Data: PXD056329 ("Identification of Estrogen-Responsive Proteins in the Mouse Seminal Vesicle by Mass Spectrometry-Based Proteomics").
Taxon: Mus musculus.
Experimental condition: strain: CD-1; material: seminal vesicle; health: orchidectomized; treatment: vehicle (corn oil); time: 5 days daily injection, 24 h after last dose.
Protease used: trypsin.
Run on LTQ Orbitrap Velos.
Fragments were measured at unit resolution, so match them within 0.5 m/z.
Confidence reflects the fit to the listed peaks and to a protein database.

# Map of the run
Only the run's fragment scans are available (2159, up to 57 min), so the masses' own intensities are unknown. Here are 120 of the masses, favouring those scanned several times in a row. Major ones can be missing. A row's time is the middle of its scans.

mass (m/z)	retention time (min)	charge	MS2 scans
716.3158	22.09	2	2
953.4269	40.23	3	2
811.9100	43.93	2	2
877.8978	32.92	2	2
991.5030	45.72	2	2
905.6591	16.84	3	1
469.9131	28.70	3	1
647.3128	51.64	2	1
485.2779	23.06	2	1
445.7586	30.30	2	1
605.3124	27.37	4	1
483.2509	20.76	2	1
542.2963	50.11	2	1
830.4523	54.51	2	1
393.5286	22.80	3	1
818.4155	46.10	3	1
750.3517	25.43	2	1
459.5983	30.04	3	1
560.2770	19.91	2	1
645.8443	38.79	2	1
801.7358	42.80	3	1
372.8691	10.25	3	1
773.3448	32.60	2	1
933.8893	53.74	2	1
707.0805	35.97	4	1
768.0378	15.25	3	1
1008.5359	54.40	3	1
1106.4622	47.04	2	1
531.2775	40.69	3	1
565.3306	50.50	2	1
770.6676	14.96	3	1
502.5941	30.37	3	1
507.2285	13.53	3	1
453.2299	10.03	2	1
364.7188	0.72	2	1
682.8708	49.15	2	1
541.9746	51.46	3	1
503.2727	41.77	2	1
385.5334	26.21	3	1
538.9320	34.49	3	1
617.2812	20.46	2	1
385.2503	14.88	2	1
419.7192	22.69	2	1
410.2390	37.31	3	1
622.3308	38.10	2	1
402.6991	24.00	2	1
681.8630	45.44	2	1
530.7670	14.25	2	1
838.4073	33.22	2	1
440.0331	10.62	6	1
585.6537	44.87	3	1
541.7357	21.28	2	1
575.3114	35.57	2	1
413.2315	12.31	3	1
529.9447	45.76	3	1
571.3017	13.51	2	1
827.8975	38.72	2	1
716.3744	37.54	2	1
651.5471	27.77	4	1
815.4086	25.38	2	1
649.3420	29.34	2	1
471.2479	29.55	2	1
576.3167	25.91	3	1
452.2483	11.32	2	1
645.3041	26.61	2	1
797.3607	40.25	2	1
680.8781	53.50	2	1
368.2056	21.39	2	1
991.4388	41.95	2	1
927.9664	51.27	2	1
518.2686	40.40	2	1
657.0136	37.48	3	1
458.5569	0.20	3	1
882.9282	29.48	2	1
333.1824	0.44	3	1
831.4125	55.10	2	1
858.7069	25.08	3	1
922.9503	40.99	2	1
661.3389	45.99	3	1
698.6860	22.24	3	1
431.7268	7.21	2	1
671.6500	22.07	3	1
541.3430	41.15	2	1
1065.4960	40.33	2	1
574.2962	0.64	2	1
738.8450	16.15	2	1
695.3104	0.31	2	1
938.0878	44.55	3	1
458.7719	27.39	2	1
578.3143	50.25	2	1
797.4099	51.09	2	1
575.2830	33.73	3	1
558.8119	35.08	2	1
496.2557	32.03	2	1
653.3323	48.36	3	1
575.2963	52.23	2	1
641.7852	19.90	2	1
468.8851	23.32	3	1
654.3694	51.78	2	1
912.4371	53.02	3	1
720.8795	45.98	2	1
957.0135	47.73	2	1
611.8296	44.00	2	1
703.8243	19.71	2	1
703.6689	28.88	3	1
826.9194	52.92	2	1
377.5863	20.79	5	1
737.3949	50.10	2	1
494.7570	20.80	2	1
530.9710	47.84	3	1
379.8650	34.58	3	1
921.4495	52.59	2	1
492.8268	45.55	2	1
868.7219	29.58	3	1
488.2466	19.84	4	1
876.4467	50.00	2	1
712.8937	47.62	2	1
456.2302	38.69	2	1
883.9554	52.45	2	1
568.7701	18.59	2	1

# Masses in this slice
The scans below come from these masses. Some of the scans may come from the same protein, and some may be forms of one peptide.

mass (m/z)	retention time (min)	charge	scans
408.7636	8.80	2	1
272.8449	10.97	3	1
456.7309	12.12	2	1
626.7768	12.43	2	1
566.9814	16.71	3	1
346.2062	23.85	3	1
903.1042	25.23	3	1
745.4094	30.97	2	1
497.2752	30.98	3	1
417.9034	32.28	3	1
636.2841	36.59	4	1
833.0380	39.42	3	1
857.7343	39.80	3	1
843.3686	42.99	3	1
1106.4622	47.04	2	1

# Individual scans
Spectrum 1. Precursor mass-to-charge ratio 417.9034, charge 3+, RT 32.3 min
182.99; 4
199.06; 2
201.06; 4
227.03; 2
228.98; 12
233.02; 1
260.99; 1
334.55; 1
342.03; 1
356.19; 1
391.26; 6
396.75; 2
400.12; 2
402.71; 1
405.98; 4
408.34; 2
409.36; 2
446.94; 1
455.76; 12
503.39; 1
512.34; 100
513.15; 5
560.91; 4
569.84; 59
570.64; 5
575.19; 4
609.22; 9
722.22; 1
Candidate: LDLLDLAPEPR
Chance of being right: 0.95
From: Beta-1,4 N-acetylgalactosaminyltransferase 1 (B4galnt1, Q09200)
Fragment annotation: [(512.34, "y9 2+"), (569.84, "y10 2+"), (455.76, "y8 2+"), (228.98, "b2"), (560.91, "y10-H2O 2+")]

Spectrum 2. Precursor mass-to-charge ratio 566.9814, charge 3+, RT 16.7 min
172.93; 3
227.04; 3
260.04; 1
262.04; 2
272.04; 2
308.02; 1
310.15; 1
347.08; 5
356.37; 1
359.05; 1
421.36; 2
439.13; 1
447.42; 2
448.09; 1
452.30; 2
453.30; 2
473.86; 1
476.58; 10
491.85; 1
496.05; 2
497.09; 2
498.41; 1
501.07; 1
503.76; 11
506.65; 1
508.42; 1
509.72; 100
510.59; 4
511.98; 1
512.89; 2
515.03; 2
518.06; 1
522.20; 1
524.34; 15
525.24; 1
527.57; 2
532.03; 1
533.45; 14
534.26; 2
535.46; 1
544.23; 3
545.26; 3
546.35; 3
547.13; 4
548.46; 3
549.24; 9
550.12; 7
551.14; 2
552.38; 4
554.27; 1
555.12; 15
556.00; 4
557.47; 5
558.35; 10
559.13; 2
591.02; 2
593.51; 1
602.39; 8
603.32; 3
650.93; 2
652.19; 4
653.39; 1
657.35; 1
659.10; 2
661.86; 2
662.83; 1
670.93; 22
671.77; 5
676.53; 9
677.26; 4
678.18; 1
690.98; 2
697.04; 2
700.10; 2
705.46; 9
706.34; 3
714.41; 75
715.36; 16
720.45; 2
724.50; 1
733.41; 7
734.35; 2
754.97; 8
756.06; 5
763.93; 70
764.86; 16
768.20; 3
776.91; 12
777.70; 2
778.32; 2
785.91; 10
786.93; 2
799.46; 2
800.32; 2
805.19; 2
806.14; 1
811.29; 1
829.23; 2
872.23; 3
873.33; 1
Candidate: TAVSHRPGAFKAELSK
Chance of being right: 0.99
From: Myeloid-derived growth factor (Mydgf, Q9CPT4)
Fragment annotation: [(509.72, "y14 3+"), (714.41, "y13 2+"), (763.93, "y14 2+"), (670.93, "y12 2+"), (524.34, "y10 2+"), (533.45, "y15 3+"), (776.91, "b15 2+"), (503.76, "b10-H2O 2+ or y14-H2O 3+"), (476.58, "y13 3+ or y4"), (705.46, "y13-H2O 2+"), (602.39, "y11 2+"), (733.41, "b14 2+"), (272.04, "b3"), (447.42, "y8 2+")]

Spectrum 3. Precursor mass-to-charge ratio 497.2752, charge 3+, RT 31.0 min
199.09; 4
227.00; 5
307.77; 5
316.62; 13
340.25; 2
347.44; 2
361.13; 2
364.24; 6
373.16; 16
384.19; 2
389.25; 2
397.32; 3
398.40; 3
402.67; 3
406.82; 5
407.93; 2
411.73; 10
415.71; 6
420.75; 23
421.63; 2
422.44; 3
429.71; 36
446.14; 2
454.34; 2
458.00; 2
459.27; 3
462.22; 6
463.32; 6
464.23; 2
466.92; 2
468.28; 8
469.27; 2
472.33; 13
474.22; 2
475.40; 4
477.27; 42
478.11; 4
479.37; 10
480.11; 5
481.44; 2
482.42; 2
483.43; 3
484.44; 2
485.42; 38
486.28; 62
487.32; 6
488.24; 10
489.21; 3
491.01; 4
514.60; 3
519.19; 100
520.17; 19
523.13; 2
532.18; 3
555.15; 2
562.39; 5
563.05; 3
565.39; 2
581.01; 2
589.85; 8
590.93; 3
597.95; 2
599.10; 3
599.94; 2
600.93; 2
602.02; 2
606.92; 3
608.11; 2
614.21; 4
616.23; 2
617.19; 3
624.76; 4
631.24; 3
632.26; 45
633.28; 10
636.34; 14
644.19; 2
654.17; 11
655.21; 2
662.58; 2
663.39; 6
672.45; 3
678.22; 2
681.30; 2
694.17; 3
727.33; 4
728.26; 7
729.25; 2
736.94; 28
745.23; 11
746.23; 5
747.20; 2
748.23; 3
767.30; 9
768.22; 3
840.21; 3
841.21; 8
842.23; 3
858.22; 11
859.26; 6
Candidate: QKTEEELLGTTLK
Chance of being right: 0.99
From: Carboxylesterase 1E (Ces1e, Q64176)
Fragment annotation: [(519.19, "y5"), (486.28, "b8 2+"), (632.26, "y6"), (477.27, "b8-H2O 2+"), (429.71, "b7 2+"), (420.75, "b7-H2O 2+"), (520.17, "y5 M+1"), (373.16, "b6 2+ or y7 2+"), (316.62, "y6 2+"), (858.22, "b7"), (745.23, "b6"), (633.28, "y6 M+1"), (462.22, "y4"), (859.26, "b7 M+1"), (746.23, "b6 M+1"), (616.23, "b5"), (681.30, "y12 2+")]

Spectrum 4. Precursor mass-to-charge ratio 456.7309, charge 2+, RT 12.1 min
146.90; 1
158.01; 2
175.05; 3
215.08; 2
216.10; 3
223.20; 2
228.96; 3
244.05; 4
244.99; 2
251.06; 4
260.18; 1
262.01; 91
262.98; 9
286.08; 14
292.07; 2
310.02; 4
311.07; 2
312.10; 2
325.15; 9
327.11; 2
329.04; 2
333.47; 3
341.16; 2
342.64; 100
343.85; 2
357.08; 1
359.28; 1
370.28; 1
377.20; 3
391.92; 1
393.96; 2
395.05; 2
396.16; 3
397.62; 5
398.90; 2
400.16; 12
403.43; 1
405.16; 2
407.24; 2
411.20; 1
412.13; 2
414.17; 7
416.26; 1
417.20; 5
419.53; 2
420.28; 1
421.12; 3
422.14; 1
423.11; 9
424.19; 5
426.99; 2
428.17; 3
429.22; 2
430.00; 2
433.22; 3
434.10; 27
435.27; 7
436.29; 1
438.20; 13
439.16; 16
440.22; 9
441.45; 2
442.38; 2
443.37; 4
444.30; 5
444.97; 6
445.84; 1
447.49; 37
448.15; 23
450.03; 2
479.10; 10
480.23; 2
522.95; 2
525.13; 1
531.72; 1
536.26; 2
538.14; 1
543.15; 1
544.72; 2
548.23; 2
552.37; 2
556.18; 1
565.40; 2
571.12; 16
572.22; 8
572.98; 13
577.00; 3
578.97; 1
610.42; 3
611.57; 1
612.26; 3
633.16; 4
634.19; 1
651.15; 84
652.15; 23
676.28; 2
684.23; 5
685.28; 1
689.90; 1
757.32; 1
Candidate: LDLHGDSR
Chance of being right: 0.99
From: Carboxylesterase 1E (Ces1e, Q64176)
Fragment annotation: [(342.64, "y6 2+"), (262.01, "y2"), (651.15, "b6"), (447.49, "prec-H2O 2+"), (434.10, "y4"), (652.15, "b6 M+1"), (571.12, "y5"), (286.08, "y5 2+"), (400.16, "y7 2+"), (479.10, "b4"), (572.22, "y5 M+1"), (435.27, "y4 M+1"), (684.23, "y6"), (244.05, "y2-H2O"), (633.16, "b6-H2O"), (228.96, "b2"), (175.05, "y1"), (377.20, "y3"), (480.23, "b4 M+1"), (158.01, "y1-NH3"), (536.26, "b5"), (634.19, "b6-H2O M+1"), (685.28, "y6 M+1")]

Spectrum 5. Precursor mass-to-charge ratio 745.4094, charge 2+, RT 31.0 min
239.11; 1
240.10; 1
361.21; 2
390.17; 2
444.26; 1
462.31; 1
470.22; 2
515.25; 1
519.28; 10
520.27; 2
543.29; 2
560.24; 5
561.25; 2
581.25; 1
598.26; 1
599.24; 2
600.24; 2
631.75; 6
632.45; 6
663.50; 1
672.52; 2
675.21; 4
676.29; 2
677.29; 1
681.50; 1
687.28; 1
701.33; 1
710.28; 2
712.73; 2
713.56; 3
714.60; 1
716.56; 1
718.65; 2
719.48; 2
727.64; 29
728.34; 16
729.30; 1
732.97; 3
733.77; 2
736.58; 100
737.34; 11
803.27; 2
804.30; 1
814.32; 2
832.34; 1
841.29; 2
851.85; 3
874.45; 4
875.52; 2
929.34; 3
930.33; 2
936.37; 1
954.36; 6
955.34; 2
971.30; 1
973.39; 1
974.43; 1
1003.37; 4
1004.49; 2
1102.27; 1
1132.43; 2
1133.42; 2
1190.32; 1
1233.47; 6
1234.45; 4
Candidate: QKTEEELLGTTLK
Chance of being right: 0.99
From: Carboxylesterase 1E (Ces1e, Q64176)
Fragment annotation: [(736.58, "prec-H2O 2+"), (728.34, "y7-NH3 or b6-NH3"), (519.28, "y5"), (1233.47, "y11"), (632.45, "y6"), (954.36, "b8-NH3"), (874.45, "y8"), (1234.45, "y11 M+1"), (1003.37, "y9"), (520.27, "y5 M+1"), (955.34, "b8-NH3 M+1"), (1132.43, "y10"), (599.24, "b5-NH3"), (1004.49, "y9 M+1"), (875.52, "y8 M+1"), (1133.42, "y10 M+1")]

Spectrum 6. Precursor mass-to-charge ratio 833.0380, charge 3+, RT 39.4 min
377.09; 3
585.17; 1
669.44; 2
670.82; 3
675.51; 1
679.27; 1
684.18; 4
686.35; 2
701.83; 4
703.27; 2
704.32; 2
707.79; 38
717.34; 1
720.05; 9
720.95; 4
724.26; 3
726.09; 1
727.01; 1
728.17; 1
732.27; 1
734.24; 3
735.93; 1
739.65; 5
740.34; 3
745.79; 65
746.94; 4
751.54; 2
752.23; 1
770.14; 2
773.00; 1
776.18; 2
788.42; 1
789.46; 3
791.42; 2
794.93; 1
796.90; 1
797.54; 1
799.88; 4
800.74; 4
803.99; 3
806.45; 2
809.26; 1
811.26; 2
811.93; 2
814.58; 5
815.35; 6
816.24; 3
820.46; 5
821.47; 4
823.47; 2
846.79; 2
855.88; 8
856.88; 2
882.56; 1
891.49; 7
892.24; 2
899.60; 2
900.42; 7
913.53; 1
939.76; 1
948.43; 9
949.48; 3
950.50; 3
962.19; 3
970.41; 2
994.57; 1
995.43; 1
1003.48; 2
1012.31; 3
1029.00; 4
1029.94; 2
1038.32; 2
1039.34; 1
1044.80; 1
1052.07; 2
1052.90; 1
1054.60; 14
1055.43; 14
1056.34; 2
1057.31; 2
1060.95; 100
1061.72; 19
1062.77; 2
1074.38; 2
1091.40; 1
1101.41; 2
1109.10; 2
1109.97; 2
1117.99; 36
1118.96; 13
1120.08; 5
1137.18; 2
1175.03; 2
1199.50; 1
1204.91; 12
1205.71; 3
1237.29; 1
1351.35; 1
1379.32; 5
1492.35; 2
Candidate: VYNPQNAEDDM(ox)IEMEEERLR
Chance of being right: 0.90
Not ruled out: VYNPQNAEDDMIEM(ox)EEERLR (0.10)
Same sequence; the site is what is uncertain.
From: Nucleobindin-2 (Nucb2, P81117)
Fragment annotation under the best match: [(1060.95, "y17 2+"), (745.79, "y18 3+"), (707.79, "y17 3+"), (1117.99, "y18 2+"), (1204.91, "y9"), (948.43, "y15 2+"), (855.88, "y13 2+"), (891.49, "y14 2+"), (377.09, "b3"), (1205.71, "y9 M+1"), (791.42, "y12 2+")]

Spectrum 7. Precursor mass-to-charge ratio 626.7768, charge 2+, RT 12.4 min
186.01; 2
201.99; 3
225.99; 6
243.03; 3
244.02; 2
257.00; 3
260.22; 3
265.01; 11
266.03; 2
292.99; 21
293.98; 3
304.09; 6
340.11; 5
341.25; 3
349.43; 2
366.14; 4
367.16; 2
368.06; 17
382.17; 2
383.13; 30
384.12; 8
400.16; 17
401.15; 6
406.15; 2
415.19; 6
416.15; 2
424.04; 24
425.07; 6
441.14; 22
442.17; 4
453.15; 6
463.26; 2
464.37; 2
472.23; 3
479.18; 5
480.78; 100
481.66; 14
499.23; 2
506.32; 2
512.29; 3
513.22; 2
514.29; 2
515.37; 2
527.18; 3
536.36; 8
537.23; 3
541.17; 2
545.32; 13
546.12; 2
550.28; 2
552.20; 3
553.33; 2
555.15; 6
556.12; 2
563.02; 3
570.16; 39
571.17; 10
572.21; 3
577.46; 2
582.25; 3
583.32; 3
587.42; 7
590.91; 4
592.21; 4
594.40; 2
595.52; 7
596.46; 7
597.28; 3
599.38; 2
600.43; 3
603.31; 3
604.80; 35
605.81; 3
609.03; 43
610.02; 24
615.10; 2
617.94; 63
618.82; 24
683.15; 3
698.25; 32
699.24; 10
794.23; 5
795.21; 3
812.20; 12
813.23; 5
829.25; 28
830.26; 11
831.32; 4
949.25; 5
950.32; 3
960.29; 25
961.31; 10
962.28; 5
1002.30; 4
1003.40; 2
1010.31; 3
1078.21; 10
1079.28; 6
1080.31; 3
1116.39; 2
Candidate: YEMMKEHER
Chance of being right: 0.99
From: Nucleobindin-2 (Nucb2, P81117)
Fragment annotation: [(480.78, "y7 2+"), (617.94, "prec-H2O 2+"), (570.16, "y4"), (698.25, "y5"), (829.25, "y6"), (960.29, "y7"), (424.04, "b3"), (441.14, "y3"), (292.99, "b2"), (545.32, "y8 2+"), (812.20, "b6"), (830.26, "y6 M+1"), (265.01, "a2"), (571.17, "y4 M+1"), (961.31, "y7 M+1"), (1078.21, "b8"), (699.24, "y5 M+1"), (536.36, "y8-H2O 2+"), (304.09, "y2"), (425.07, "b3 M+1"), (1079.28, "b8 M+1"), (555.15, "b4"), (949.25, "b7"), (794.23, "b6-H2O"), (813.23, "b6 M+1"), (442.17, "y3 M+1"), (552.20, "y4-H2O"), (950.32, "b7 M+1"), (683.15, "b5"), (556.12, "b4 M+1")]

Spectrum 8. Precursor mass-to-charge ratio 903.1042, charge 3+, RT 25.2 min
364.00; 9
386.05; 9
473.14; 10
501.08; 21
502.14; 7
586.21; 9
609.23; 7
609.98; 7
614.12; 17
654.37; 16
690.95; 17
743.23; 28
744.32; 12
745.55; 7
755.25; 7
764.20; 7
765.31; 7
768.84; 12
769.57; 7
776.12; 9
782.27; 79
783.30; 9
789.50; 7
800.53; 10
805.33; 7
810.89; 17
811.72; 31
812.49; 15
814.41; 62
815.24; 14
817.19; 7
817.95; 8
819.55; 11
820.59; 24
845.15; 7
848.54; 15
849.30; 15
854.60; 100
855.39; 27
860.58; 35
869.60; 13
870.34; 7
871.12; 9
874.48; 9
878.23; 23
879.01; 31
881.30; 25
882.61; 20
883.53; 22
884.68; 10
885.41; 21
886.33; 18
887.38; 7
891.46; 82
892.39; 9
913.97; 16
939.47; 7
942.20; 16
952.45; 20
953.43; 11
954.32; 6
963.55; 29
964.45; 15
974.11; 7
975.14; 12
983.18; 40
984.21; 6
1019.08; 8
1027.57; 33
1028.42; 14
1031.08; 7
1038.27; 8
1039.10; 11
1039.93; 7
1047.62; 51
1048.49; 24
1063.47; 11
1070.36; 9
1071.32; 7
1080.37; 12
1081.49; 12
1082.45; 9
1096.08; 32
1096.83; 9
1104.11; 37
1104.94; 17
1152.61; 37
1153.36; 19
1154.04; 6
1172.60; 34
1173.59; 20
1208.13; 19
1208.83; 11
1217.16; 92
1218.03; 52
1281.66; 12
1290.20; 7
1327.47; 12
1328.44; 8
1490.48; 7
Candidate: (pyro)-QHDHLEAQKQEYHQAVQHLEQK
Chance of being right: 0.99
From: Nucleobindin-2 (Nucb2, P81117)
Fragment annotation: [(854.60, "b21 3+"), (1217.16, "b20 2+"), (782.27, "y6"), (814.41, "b13 2+ or b7"), (1047.62, "y17 2+"), (983.18, "y16 2+"), (1104.11, "y18 2+"), (1152.61, "b19 2+"), (1172.60, "y19 2+"), (1027.57, "b17 2+"), (1096.08, "b18 2+"), (811.72, "b20 3+"), (963.55, "b16 2+"), (743.23, "b6"), (881.30, "y7"), (820.59, "y20 3+"), (878.23, "b14 2+"), (883.53, "y14 2+"), (501.08, "b4"), (952.45, "y8"), (1208.13, "b20-H2O 2+"), (690.95, "y11 2+"), (614.12, "b5"), (942.20, "b8"), (654.37, "y5"), (913.97, "b15 2+"), (1080.37, "y9"), (744.32, "b6 M+1"), (1327.47, "b11"), (768.84, "b19 3+"), (1063.47, "y9-NH3"), (953.43, "y8 M+1"), (819.55, "y13 2+"), (473.14, "a4"), (783.30, "y6 M+1"), (386.05, "y3-H2O"), (586.21, "a5 or b14 3+"), (364.00, "b3"), (1070.36, "b9"), (1328.44, "b11 M+1"), (502.14, "b4 M+1"), (765.31, "y6-NH3"), (1071.32, "b9 M+1"), (1490.48, "b12"), (764.20, "y6-H2O"), (609.23, "y10 2+"), (974.11, "y16-H2O 2+"), (805.33, "b13-H2O 2+"), (755.25, "y12 2+")]

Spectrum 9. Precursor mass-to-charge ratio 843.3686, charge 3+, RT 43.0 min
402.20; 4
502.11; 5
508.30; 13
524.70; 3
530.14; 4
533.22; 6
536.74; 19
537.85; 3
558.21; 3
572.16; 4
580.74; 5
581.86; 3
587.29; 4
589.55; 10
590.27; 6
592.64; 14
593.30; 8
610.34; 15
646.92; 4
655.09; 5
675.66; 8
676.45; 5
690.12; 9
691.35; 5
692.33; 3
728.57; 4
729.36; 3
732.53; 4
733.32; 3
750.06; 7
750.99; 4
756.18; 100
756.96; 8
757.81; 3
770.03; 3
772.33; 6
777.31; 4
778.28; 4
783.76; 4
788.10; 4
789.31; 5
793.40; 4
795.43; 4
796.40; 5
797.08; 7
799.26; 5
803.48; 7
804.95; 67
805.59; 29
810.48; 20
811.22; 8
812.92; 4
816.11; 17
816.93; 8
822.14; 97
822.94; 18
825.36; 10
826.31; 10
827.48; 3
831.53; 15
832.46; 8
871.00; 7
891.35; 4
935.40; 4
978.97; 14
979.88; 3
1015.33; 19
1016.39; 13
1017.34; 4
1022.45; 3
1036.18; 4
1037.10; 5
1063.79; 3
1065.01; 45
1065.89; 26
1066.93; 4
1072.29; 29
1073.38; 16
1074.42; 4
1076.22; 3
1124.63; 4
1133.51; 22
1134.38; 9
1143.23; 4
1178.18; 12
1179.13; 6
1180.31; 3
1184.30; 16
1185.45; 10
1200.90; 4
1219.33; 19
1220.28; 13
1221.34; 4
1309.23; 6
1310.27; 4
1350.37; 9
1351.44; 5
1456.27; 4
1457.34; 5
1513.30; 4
Candidate: DM(ox)HGDSEYNIMFGPDICGPGTKK
Chance of being right: 0.98
From: Calreticulin (Calr, P14211)
Fragment annotation: [(756.18, "y21 3+"), (804.95, "y22 3+"), (1065.01, "y20 2+"), (805.59, "b14 2+"), (1072.29, "y11"), (1133.51, "y21 2+"), (1219.33, "y12"), (536.74, "y11 2+"), (1015.33, "y10"), (1073.38, "y11 M+1"), (610.34, "y12 2+"), (978.97, "y18 2+"), (1220.28, "y12 M+1"), (1016.39, "y10 M+1"), (508.30, "y10 2+"), (1178.18, "b10"), (589.55, "b10 2+"), (690.12, "y7"), (1350.37, "y13"), (675.66, "y13 2+"), (1309.23, "b11"), (1179.13, "b10 M+1"), (655.09, "b11 2+"), (1351.44, "y13 M+1"), (789.31, "y15 2+"), (1457.34, "b12 M+1"), (788.10, "b7"), (1310.27, "b11 M+1"), (1456.27, "b12"), (530.14, "y5"), (728.57, "b12 2+"), (935.40, "y17 2+"), (1513.30, "b13"), (770.03, "b7-H2O")]

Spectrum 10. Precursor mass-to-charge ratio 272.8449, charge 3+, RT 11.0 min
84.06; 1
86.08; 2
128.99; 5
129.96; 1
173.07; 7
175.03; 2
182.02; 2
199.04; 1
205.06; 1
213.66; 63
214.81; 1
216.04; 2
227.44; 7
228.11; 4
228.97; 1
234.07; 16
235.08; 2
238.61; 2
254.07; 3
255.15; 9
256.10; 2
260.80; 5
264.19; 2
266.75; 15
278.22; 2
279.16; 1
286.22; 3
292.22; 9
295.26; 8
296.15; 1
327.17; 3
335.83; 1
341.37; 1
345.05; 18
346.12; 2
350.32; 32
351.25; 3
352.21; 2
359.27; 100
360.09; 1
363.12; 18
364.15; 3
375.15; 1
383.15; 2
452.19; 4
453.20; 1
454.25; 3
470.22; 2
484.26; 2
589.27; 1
Candidate: VKLIESK
Chance of being right: 0.99
From: Thioredoxin (Txn, P10639) (or a close relative)
Fragment annotation: [(359.27, "y6 2+"), (350.32, "y6-H2O 2+"), (363.12, "y3"), (345.05, "y3-H2O"), (234.07, "y2"), (266.75, "prec-H2O 3+"), (292.22, "b5 2+"), (295.26, "y5 2+"), (128.99, "y1-H2O"), (228.11, "b2"), (364.15, "y3 M+1"), (454.25, "b4"), (86.08, "L/I immonium")]

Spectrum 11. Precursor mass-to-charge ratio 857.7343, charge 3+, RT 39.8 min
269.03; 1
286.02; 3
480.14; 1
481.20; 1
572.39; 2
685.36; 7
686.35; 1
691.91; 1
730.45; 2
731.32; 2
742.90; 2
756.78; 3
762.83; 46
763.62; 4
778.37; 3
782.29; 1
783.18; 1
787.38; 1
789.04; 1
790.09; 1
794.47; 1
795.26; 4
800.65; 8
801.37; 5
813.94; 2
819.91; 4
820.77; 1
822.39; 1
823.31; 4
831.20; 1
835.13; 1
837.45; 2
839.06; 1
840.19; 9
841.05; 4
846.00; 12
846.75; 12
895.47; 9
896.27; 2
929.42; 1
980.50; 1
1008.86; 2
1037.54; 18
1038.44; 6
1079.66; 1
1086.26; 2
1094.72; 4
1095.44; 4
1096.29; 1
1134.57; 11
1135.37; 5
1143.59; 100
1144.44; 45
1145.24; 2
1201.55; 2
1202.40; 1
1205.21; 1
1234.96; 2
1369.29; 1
Candidate: NGNPN(deam)GGGLPHWPEYDQKEGYLK
Chance of being right: 0.70
Not ruled out: N(deam)GNPNGGGLPHWPEYDQKEGYLK (0.20)
Same sequence; the site is what is uncertain.
From: Carboxylesterase 1D (Ces1d, Q8VCT4)
Fragment annotation under the best match: [(1143.59, "y9"), (762.83, "y20 3+"), (1144.44, "y9 M+1"), (1037.54, "y18 2+ or b19-H2O 2+"), (846.75, "y13 2+"), (1134.57, "y20-H2O 2+"), (895.47, "y14 2+"), (800.65, "y21 3+"), (685.36, "y11 2+"), (1095.44, "y19 2+"), (819.91, "y22 3+"), (778.37, "y12 2+"), (286.02, "b3"), (730.45, "y19 3+"), (1008.86, "y17 2+"), (572.39, "y9 2+")]

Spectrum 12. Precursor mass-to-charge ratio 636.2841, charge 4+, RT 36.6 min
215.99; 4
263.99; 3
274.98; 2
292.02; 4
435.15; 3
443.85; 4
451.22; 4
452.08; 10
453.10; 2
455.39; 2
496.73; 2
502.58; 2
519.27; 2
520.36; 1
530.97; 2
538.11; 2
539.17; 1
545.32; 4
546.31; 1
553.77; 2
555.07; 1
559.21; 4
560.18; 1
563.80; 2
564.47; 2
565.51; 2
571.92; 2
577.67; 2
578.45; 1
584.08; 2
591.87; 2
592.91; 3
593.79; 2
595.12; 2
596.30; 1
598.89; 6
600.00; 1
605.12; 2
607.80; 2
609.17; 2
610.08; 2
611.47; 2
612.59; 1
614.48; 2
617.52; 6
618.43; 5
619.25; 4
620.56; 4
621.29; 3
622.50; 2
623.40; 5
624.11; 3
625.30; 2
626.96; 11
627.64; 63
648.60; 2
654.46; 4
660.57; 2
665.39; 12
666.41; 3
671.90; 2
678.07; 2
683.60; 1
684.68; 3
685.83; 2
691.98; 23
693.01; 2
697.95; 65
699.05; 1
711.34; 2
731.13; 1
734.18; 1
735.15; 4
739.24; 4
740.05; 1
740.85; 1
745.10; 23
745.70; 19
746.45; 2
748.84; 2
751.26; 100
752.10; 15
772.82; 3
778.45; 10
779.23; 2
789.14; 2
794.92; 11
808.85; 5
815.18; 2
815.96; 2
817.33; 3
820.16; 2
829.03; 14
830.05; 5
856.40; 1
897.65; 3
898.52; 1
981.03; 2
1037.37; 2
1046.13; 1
Candidate: C(cam)MC(cam)PAEHTSC(cam)RDQPFTILYR
Chance of being right: 0.99
From: Fibulin-5 (Fbln5, Q9WVH9)
Fragment annotation: [(751.26, "y18 3+"), (697.95, "y17 3+ or b17 3+"), (745.10, "y18-H2O 3+ or b12-NH3 2+"), (829.03, "y13 2+"), (665.39, "y5"), (626.96, "b15 3+"), (794.92, "y19 3+"), (778.45, "y12 2+"), (452.08, "b3"), (292.02, "b2"), (735.15, "y11 2+"), (451.22, "y3"), (666.41, "y5 M+1"), (263.99, "a2"), (817.33, "b13 2+"), (897.65, "y14 2+"), (564.47, "y4"), (453.10, "b3 M+1")]

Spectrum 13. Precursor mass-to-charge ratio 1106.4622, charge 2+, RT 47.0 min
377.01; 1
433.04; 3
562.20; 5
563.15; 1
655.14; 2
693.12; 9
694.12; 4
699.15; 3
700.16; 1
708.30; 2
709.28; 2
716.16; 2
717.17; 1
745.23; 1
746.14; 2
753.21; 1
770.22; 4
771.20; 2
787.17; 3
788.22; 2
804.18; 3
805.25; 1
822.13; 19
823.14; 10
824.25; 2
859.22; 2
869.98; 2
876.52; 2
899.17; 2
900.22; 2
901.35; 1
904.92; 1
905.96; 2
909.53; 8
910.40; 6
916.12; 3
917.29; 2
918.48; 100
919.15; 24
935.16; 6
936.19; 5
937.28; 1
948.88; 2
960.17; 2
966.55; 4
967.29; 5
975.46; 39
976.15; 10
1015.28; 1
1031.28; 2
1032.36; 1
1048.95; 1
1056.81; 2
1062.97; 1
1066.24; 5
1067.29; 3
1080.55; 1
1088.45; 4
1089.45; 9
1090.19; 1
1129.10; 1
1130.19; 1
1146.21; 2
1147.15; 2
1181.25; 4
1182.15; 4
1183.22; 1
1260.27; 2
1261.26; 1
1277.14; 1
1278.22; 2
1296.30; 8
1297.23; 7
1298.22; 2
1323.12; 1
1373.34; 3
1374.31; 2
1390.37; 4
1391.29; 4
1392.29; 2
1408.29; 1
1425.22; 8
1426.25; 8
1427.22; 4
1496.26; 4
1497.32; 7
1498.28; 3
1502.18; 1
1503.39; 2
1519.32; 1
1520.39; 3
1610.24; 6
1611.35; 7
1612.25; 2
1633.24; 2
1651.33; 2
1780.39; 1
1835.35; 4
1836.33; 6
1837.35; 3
Candidate: VYNPQNAEDDMIEMEEER
Chance of being right: 0.99
From: Nucleobindin-2 (Nucb2, P81117)
Fragment annotation: [(918.48, "y15 2+"), (975.46, "y16 2+"), (822.13, "y6"), (823.14, "y6 M+1"), (693.12, "y5"), (1426.25, "y11 M+1"), (1425.22, "y11"), (1296.30, "y10"), (1297.23, "y10 M+1"), (935.16, "y7"), (1066.24, "y8"), (562.20, "y4"), (1181.25, "y9"), (1391.29, "b12 M+1"), (1496.26, "y12"), (1390.37, "b12"), (770.22, "b7-NH3"), (694.12, "y5 M+1"), (1067.29, "y8 M+1"), (787.17, "b7"), (1373.34, "b12-NH3"), (699.15, "b6-NH3"), (433.04, "y3"), (804.18, "y6-H2O"), (916.12, "b8"), (1374.31, "b12-NH3 M+1"), (899.17, "b8-NH3"), (771.20, "b7-NH3 M+1"), (1031.28, "b9"), (1260.27, "b11-NH3"), (788.22, "b7 M+1"), (700.16, "b6-NH3 M+1"), (805.25, "y6-H2O M+1"), (1032.36, "b9 M+1"), (1261.26, "b11-NH3 M+1"), (563.15, "y4 M+1")]

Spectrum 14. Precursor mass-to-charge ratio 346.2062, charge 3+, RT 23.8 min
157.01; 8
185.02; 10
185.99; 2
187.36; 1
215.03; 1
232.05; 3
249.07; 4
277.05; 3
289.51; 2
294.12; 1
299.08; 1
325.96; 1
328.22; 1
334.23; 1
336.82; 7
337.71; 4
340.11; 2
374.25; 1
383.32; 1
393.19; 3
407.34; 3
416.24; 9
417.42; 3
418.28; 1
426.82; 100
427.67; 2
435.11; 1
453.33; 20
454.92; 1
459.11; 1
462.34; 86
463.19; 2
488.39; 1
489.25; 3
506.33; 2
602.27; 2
Candidate: LASYLDKVK
Chance of being right: 0.99
From: Keratin, type I cytoskeletal 18 (Krt18, P05784) (or a close relative)
Fragment annotation: [(426.82, "y7 2+"), (462.34, "y8 2+"), (453.33, "y8-H2O 2+"), (185.02, "b2"), (157.01, "a2"), (489.25, "y4")]

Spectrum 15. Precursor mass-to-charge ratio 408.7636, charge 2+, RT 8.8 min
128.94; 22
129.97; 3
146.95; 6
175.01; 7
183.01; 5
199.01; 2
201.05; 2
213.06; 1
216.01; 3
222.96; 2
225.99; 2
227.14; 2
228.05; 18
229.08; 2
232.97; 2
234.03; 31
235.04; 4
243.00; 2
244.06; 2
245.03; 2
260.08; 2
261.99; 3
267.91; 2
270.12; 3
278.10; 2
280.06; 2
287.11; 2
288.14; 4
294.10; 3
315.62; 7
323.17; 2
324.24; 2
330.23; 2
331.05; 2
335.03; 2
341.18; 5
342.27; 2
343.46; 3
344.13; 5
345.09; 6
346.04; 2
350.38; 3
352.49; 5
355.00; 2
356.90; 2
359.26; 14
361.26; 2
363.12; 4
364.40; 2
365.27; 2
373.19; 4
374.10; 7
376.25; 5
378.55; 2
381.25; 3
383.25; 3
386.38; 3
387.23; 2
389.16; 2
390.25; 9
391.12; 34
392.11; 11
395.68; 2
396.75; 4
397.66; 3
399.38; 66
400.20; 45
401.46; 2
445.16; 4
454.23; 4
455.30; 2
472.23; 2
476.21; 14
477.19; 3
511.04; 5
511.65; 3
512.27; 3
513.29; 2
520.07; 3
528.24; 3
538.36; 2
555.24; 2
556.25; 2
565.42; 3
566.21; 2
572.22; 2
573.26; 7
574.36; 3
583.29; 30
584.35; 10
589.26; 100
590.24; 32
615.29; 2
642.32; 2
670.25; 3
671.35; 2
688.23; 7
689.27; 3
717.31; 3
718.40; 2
Same neutral mass as scan 10, in a different charge state, but 2 min earlier. Recurring here: scan 10's b2, b4, y2, y3 and y6 2+.
Candidate: VKLIESK
Chance of being right: 0.98
From: Thioredoxin (Txn, P10639) (or a close relative)
Fragment annotation: [(589.26, "y5"), (399.38, "prec-H2O 2+"), (590.24, "y5 M+1"), (234.03, "y2"), (583.29, "b5"), (128.94, "y1-H2O"), (228.05, "b2"), (359.26, "y6 2+"), (476.21, "y4"), (584.35, "b5 M+1"), (345.09, "y3-H2O"), (146.95, "y1"), (341.18, "b3"), (363.12, "y3"), (454.23, "b4"), (477.19, "y4 M+1"), (670.25, "b6"), (717.31, "y6"), (216.01, "y2-H2O"), (718.40, "y6 M+1"), (671.35, "b6 M+1")]

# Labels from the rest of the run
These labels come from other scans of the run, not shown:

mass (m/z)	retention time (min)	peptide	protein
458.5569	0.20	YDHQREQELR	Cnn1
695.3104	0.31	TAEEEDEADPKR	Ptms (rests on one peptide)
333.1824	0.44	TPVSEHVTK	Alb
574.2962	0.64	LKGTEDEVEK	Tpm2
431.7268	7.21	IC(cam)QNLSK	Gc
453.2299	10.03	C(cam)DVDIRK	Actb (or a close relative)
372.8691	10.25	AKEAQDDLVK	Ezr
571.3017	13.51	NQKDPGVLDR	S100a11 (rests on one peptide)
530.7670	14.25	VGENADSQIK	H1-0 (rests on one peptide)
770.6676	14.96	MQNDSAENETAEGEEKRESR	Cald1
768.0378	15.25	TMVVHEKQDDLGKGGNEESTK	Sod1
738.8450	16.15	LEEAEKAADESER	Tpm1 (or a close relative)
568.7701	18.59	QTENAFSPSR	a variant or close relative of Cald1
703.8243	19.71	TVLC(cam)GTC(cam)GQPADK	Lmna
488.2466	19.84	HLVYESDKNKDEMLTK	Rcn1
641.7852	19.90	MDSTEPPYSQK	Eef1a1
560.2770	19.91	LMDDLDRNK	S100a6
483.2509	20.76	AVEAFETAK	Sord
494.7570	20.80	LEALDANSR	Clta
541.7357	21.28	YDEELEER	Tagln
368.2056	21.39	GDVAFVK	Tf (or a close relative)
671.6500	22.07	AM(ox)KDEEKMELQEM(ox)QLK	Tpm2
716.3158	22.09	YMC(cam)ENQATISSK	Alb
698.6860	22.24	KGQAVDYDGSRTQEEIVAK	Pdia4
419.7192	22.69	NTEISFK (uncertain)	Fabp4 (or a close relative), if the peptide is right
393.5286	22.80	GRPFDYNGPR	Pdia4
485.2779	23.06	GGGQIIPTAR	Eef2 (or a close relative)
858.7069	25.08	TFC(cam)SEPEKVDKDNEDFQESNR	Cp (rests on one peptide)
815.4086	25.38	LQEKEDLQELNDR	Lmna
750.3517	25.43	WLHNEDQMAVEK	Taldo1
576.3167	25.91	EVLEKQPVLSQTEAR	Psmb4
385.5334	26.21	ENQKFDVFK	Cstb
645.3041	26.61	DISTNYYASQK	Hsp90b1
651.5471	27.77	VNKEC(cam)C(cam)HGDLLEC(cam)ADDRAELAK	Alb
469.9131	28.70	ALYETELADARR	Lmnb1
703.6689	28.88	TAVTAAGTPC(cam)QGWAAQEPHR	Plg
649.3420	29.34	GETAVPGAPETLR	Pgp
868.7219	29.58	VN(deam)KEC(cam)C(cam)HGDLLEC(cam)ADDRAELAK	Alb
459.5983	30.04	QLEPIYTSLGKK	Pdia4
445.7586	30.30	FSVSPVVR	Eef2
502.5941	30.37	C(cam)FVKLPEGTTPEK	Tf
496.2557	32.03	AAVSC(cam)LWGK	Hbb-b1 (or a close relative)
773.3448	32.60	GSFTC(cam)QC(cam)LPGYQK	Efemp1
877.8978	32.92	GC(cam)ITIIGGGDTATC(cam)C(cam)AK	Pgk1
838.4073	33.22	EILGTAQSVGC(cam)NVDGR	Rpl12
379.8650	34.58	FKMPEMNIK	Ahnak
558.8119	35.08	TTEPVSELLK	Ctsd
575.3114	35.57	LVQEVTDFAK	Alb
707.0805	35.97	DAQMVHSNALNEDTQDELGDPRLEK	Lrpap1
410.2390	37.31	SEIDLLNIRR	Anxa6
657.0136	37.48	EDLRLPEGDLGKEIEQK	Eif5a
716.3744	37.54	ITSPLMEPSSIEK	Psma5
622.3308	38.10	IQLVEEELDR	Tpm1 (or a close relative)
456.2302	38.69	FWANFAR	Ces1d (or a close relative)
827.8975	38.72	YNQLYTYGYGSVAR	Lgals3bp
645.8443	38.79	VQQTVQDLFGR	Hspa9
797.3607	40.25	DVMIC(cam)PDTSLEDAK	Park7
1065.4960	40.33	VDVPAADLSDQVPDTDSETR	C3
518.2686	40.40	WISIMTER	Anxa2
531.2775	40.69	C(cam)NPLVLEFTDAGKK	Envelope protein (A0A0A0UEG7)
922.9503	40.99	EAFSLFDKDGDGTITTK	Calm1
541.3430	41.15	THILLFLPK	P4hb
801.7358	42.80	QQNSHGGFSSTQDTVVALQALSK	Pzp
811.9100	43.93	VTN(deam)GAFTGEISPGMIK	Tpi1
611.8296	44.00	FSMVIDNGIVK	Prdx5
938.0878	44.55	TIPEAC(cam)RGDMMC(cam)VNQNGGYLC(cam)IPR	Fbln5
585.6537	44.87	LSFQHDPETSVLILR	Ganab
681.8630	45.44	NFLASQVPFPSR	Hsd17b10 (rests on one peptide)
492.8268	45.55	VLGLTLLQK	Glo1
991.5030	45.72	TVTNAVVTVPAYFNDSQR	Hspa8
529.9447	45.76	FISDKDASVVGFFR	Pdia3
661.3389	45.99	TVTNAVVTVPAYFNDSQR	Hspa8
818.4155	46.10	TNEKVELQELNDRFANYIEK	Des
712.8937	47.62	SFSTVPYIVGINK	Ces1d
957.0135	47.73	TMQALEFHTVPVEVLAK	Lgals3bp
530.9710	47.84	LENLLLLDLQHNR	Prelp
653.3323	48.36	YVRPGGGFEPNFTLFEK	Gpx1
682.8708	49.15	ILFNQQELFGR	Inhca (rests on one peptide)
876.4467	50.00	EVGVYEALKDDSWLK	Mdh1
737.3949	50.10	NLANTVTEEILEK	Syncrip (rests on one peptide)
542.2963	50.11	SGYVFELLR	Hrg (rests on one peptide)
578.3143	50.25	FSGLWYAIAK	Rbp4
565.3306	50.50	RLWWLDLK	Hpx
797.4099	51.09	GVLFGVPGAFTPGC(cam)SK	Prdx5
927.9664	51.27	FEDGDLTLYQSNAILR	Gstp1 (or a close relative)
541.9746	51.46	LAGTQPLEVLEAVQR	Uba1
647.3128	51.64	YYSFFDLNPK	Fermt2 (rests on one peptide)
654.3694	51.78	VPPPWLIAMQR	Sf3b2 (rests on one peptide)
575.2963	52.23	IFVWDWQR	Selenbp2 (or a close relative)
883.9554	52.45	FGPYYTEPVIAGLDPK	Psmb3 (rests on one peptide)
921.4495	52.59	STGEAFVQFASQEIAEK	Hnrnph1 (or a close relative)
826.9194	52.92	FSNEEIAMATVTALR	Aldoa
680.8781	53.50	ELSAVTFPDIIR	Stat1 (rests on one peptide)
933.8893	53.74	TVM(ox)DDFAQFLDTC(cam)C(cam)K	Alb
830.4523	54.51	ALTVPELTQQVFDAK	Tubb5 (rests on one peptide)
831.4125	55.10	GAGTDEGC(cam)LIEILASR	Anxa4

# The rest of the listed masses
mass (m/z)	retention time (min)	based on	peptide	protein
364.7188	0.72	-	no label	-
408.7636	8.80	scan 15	VKLIESK	Txn (or a close relative)
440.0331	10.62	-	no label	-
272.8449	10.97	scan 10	VKLIESK	Txn (or a close relative)
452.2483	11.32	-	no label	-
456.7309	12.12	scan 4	LDLHGDSR	Ces1e
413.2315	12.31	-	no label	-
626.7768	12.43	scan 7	YEMMKEHER	Nucb2
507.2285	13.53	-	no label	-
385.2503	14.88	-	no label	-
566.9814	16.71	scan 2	TAVSHRPGAFKAELSK	Mydgf
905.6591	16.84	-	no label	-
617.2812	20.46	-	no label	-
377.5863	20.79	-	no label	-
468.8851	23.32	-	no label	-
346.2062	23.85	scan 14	LASYLDKVK	Krt18 (or a close relative)
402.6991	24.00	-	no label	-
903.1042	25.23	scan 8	(pyro)-QHDHLEAQKQEYHQAVQHLEQK	Nucb2
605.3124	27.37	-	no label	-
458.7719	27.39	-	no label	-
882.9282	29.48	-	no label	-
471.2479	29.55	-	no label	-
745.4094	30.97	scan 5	QKTEEELLGTTLK	Ces1e
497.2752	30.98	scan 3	QKTEEELLGTTLK	Ces1e
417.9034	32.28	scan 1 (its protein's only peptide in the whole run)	LDLLDLAPEPR	B4galnt1 (rests on one peptide)
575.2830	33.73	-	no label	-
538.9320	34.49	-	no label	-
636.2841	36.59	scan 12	C(cam)MC(cam)PAEHTSC(cam)RDQPFTILYR	Fbln5
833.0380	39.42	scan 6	VYNPQNAEDDM(ox)IEMEEERLR (site uncertain)	Nucb2
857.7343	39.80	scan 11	NGNPN(deam)GGGLPHWPEYDQKEGYLK (site uncertain)	Ces1d
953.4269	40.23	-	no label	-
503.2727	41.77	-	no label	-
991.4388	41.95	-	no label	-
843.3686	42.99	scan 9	DM(ox)HGDSEYNIMFGPDICGPGTKK	Calr
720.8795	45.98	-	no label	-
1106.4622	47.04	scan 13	VYNPQNAEDDMIEMEEER	Nucb2
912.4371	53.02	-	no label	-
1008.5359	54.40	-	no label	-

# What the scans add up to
- Scans 3, 4 and 5: 2 peptides of Carboxylesterase 1E (Ces1e, Q64176). These scans cover residues 288-300 and 306-313 of its 562 residues.
- Scans 6, 7, 8 and 13: 4 peptides of Nucleobindin-2 (Nucb2, P81117). These scans cover residues 180-188, 277-296 and 378-399 of its 420 residues.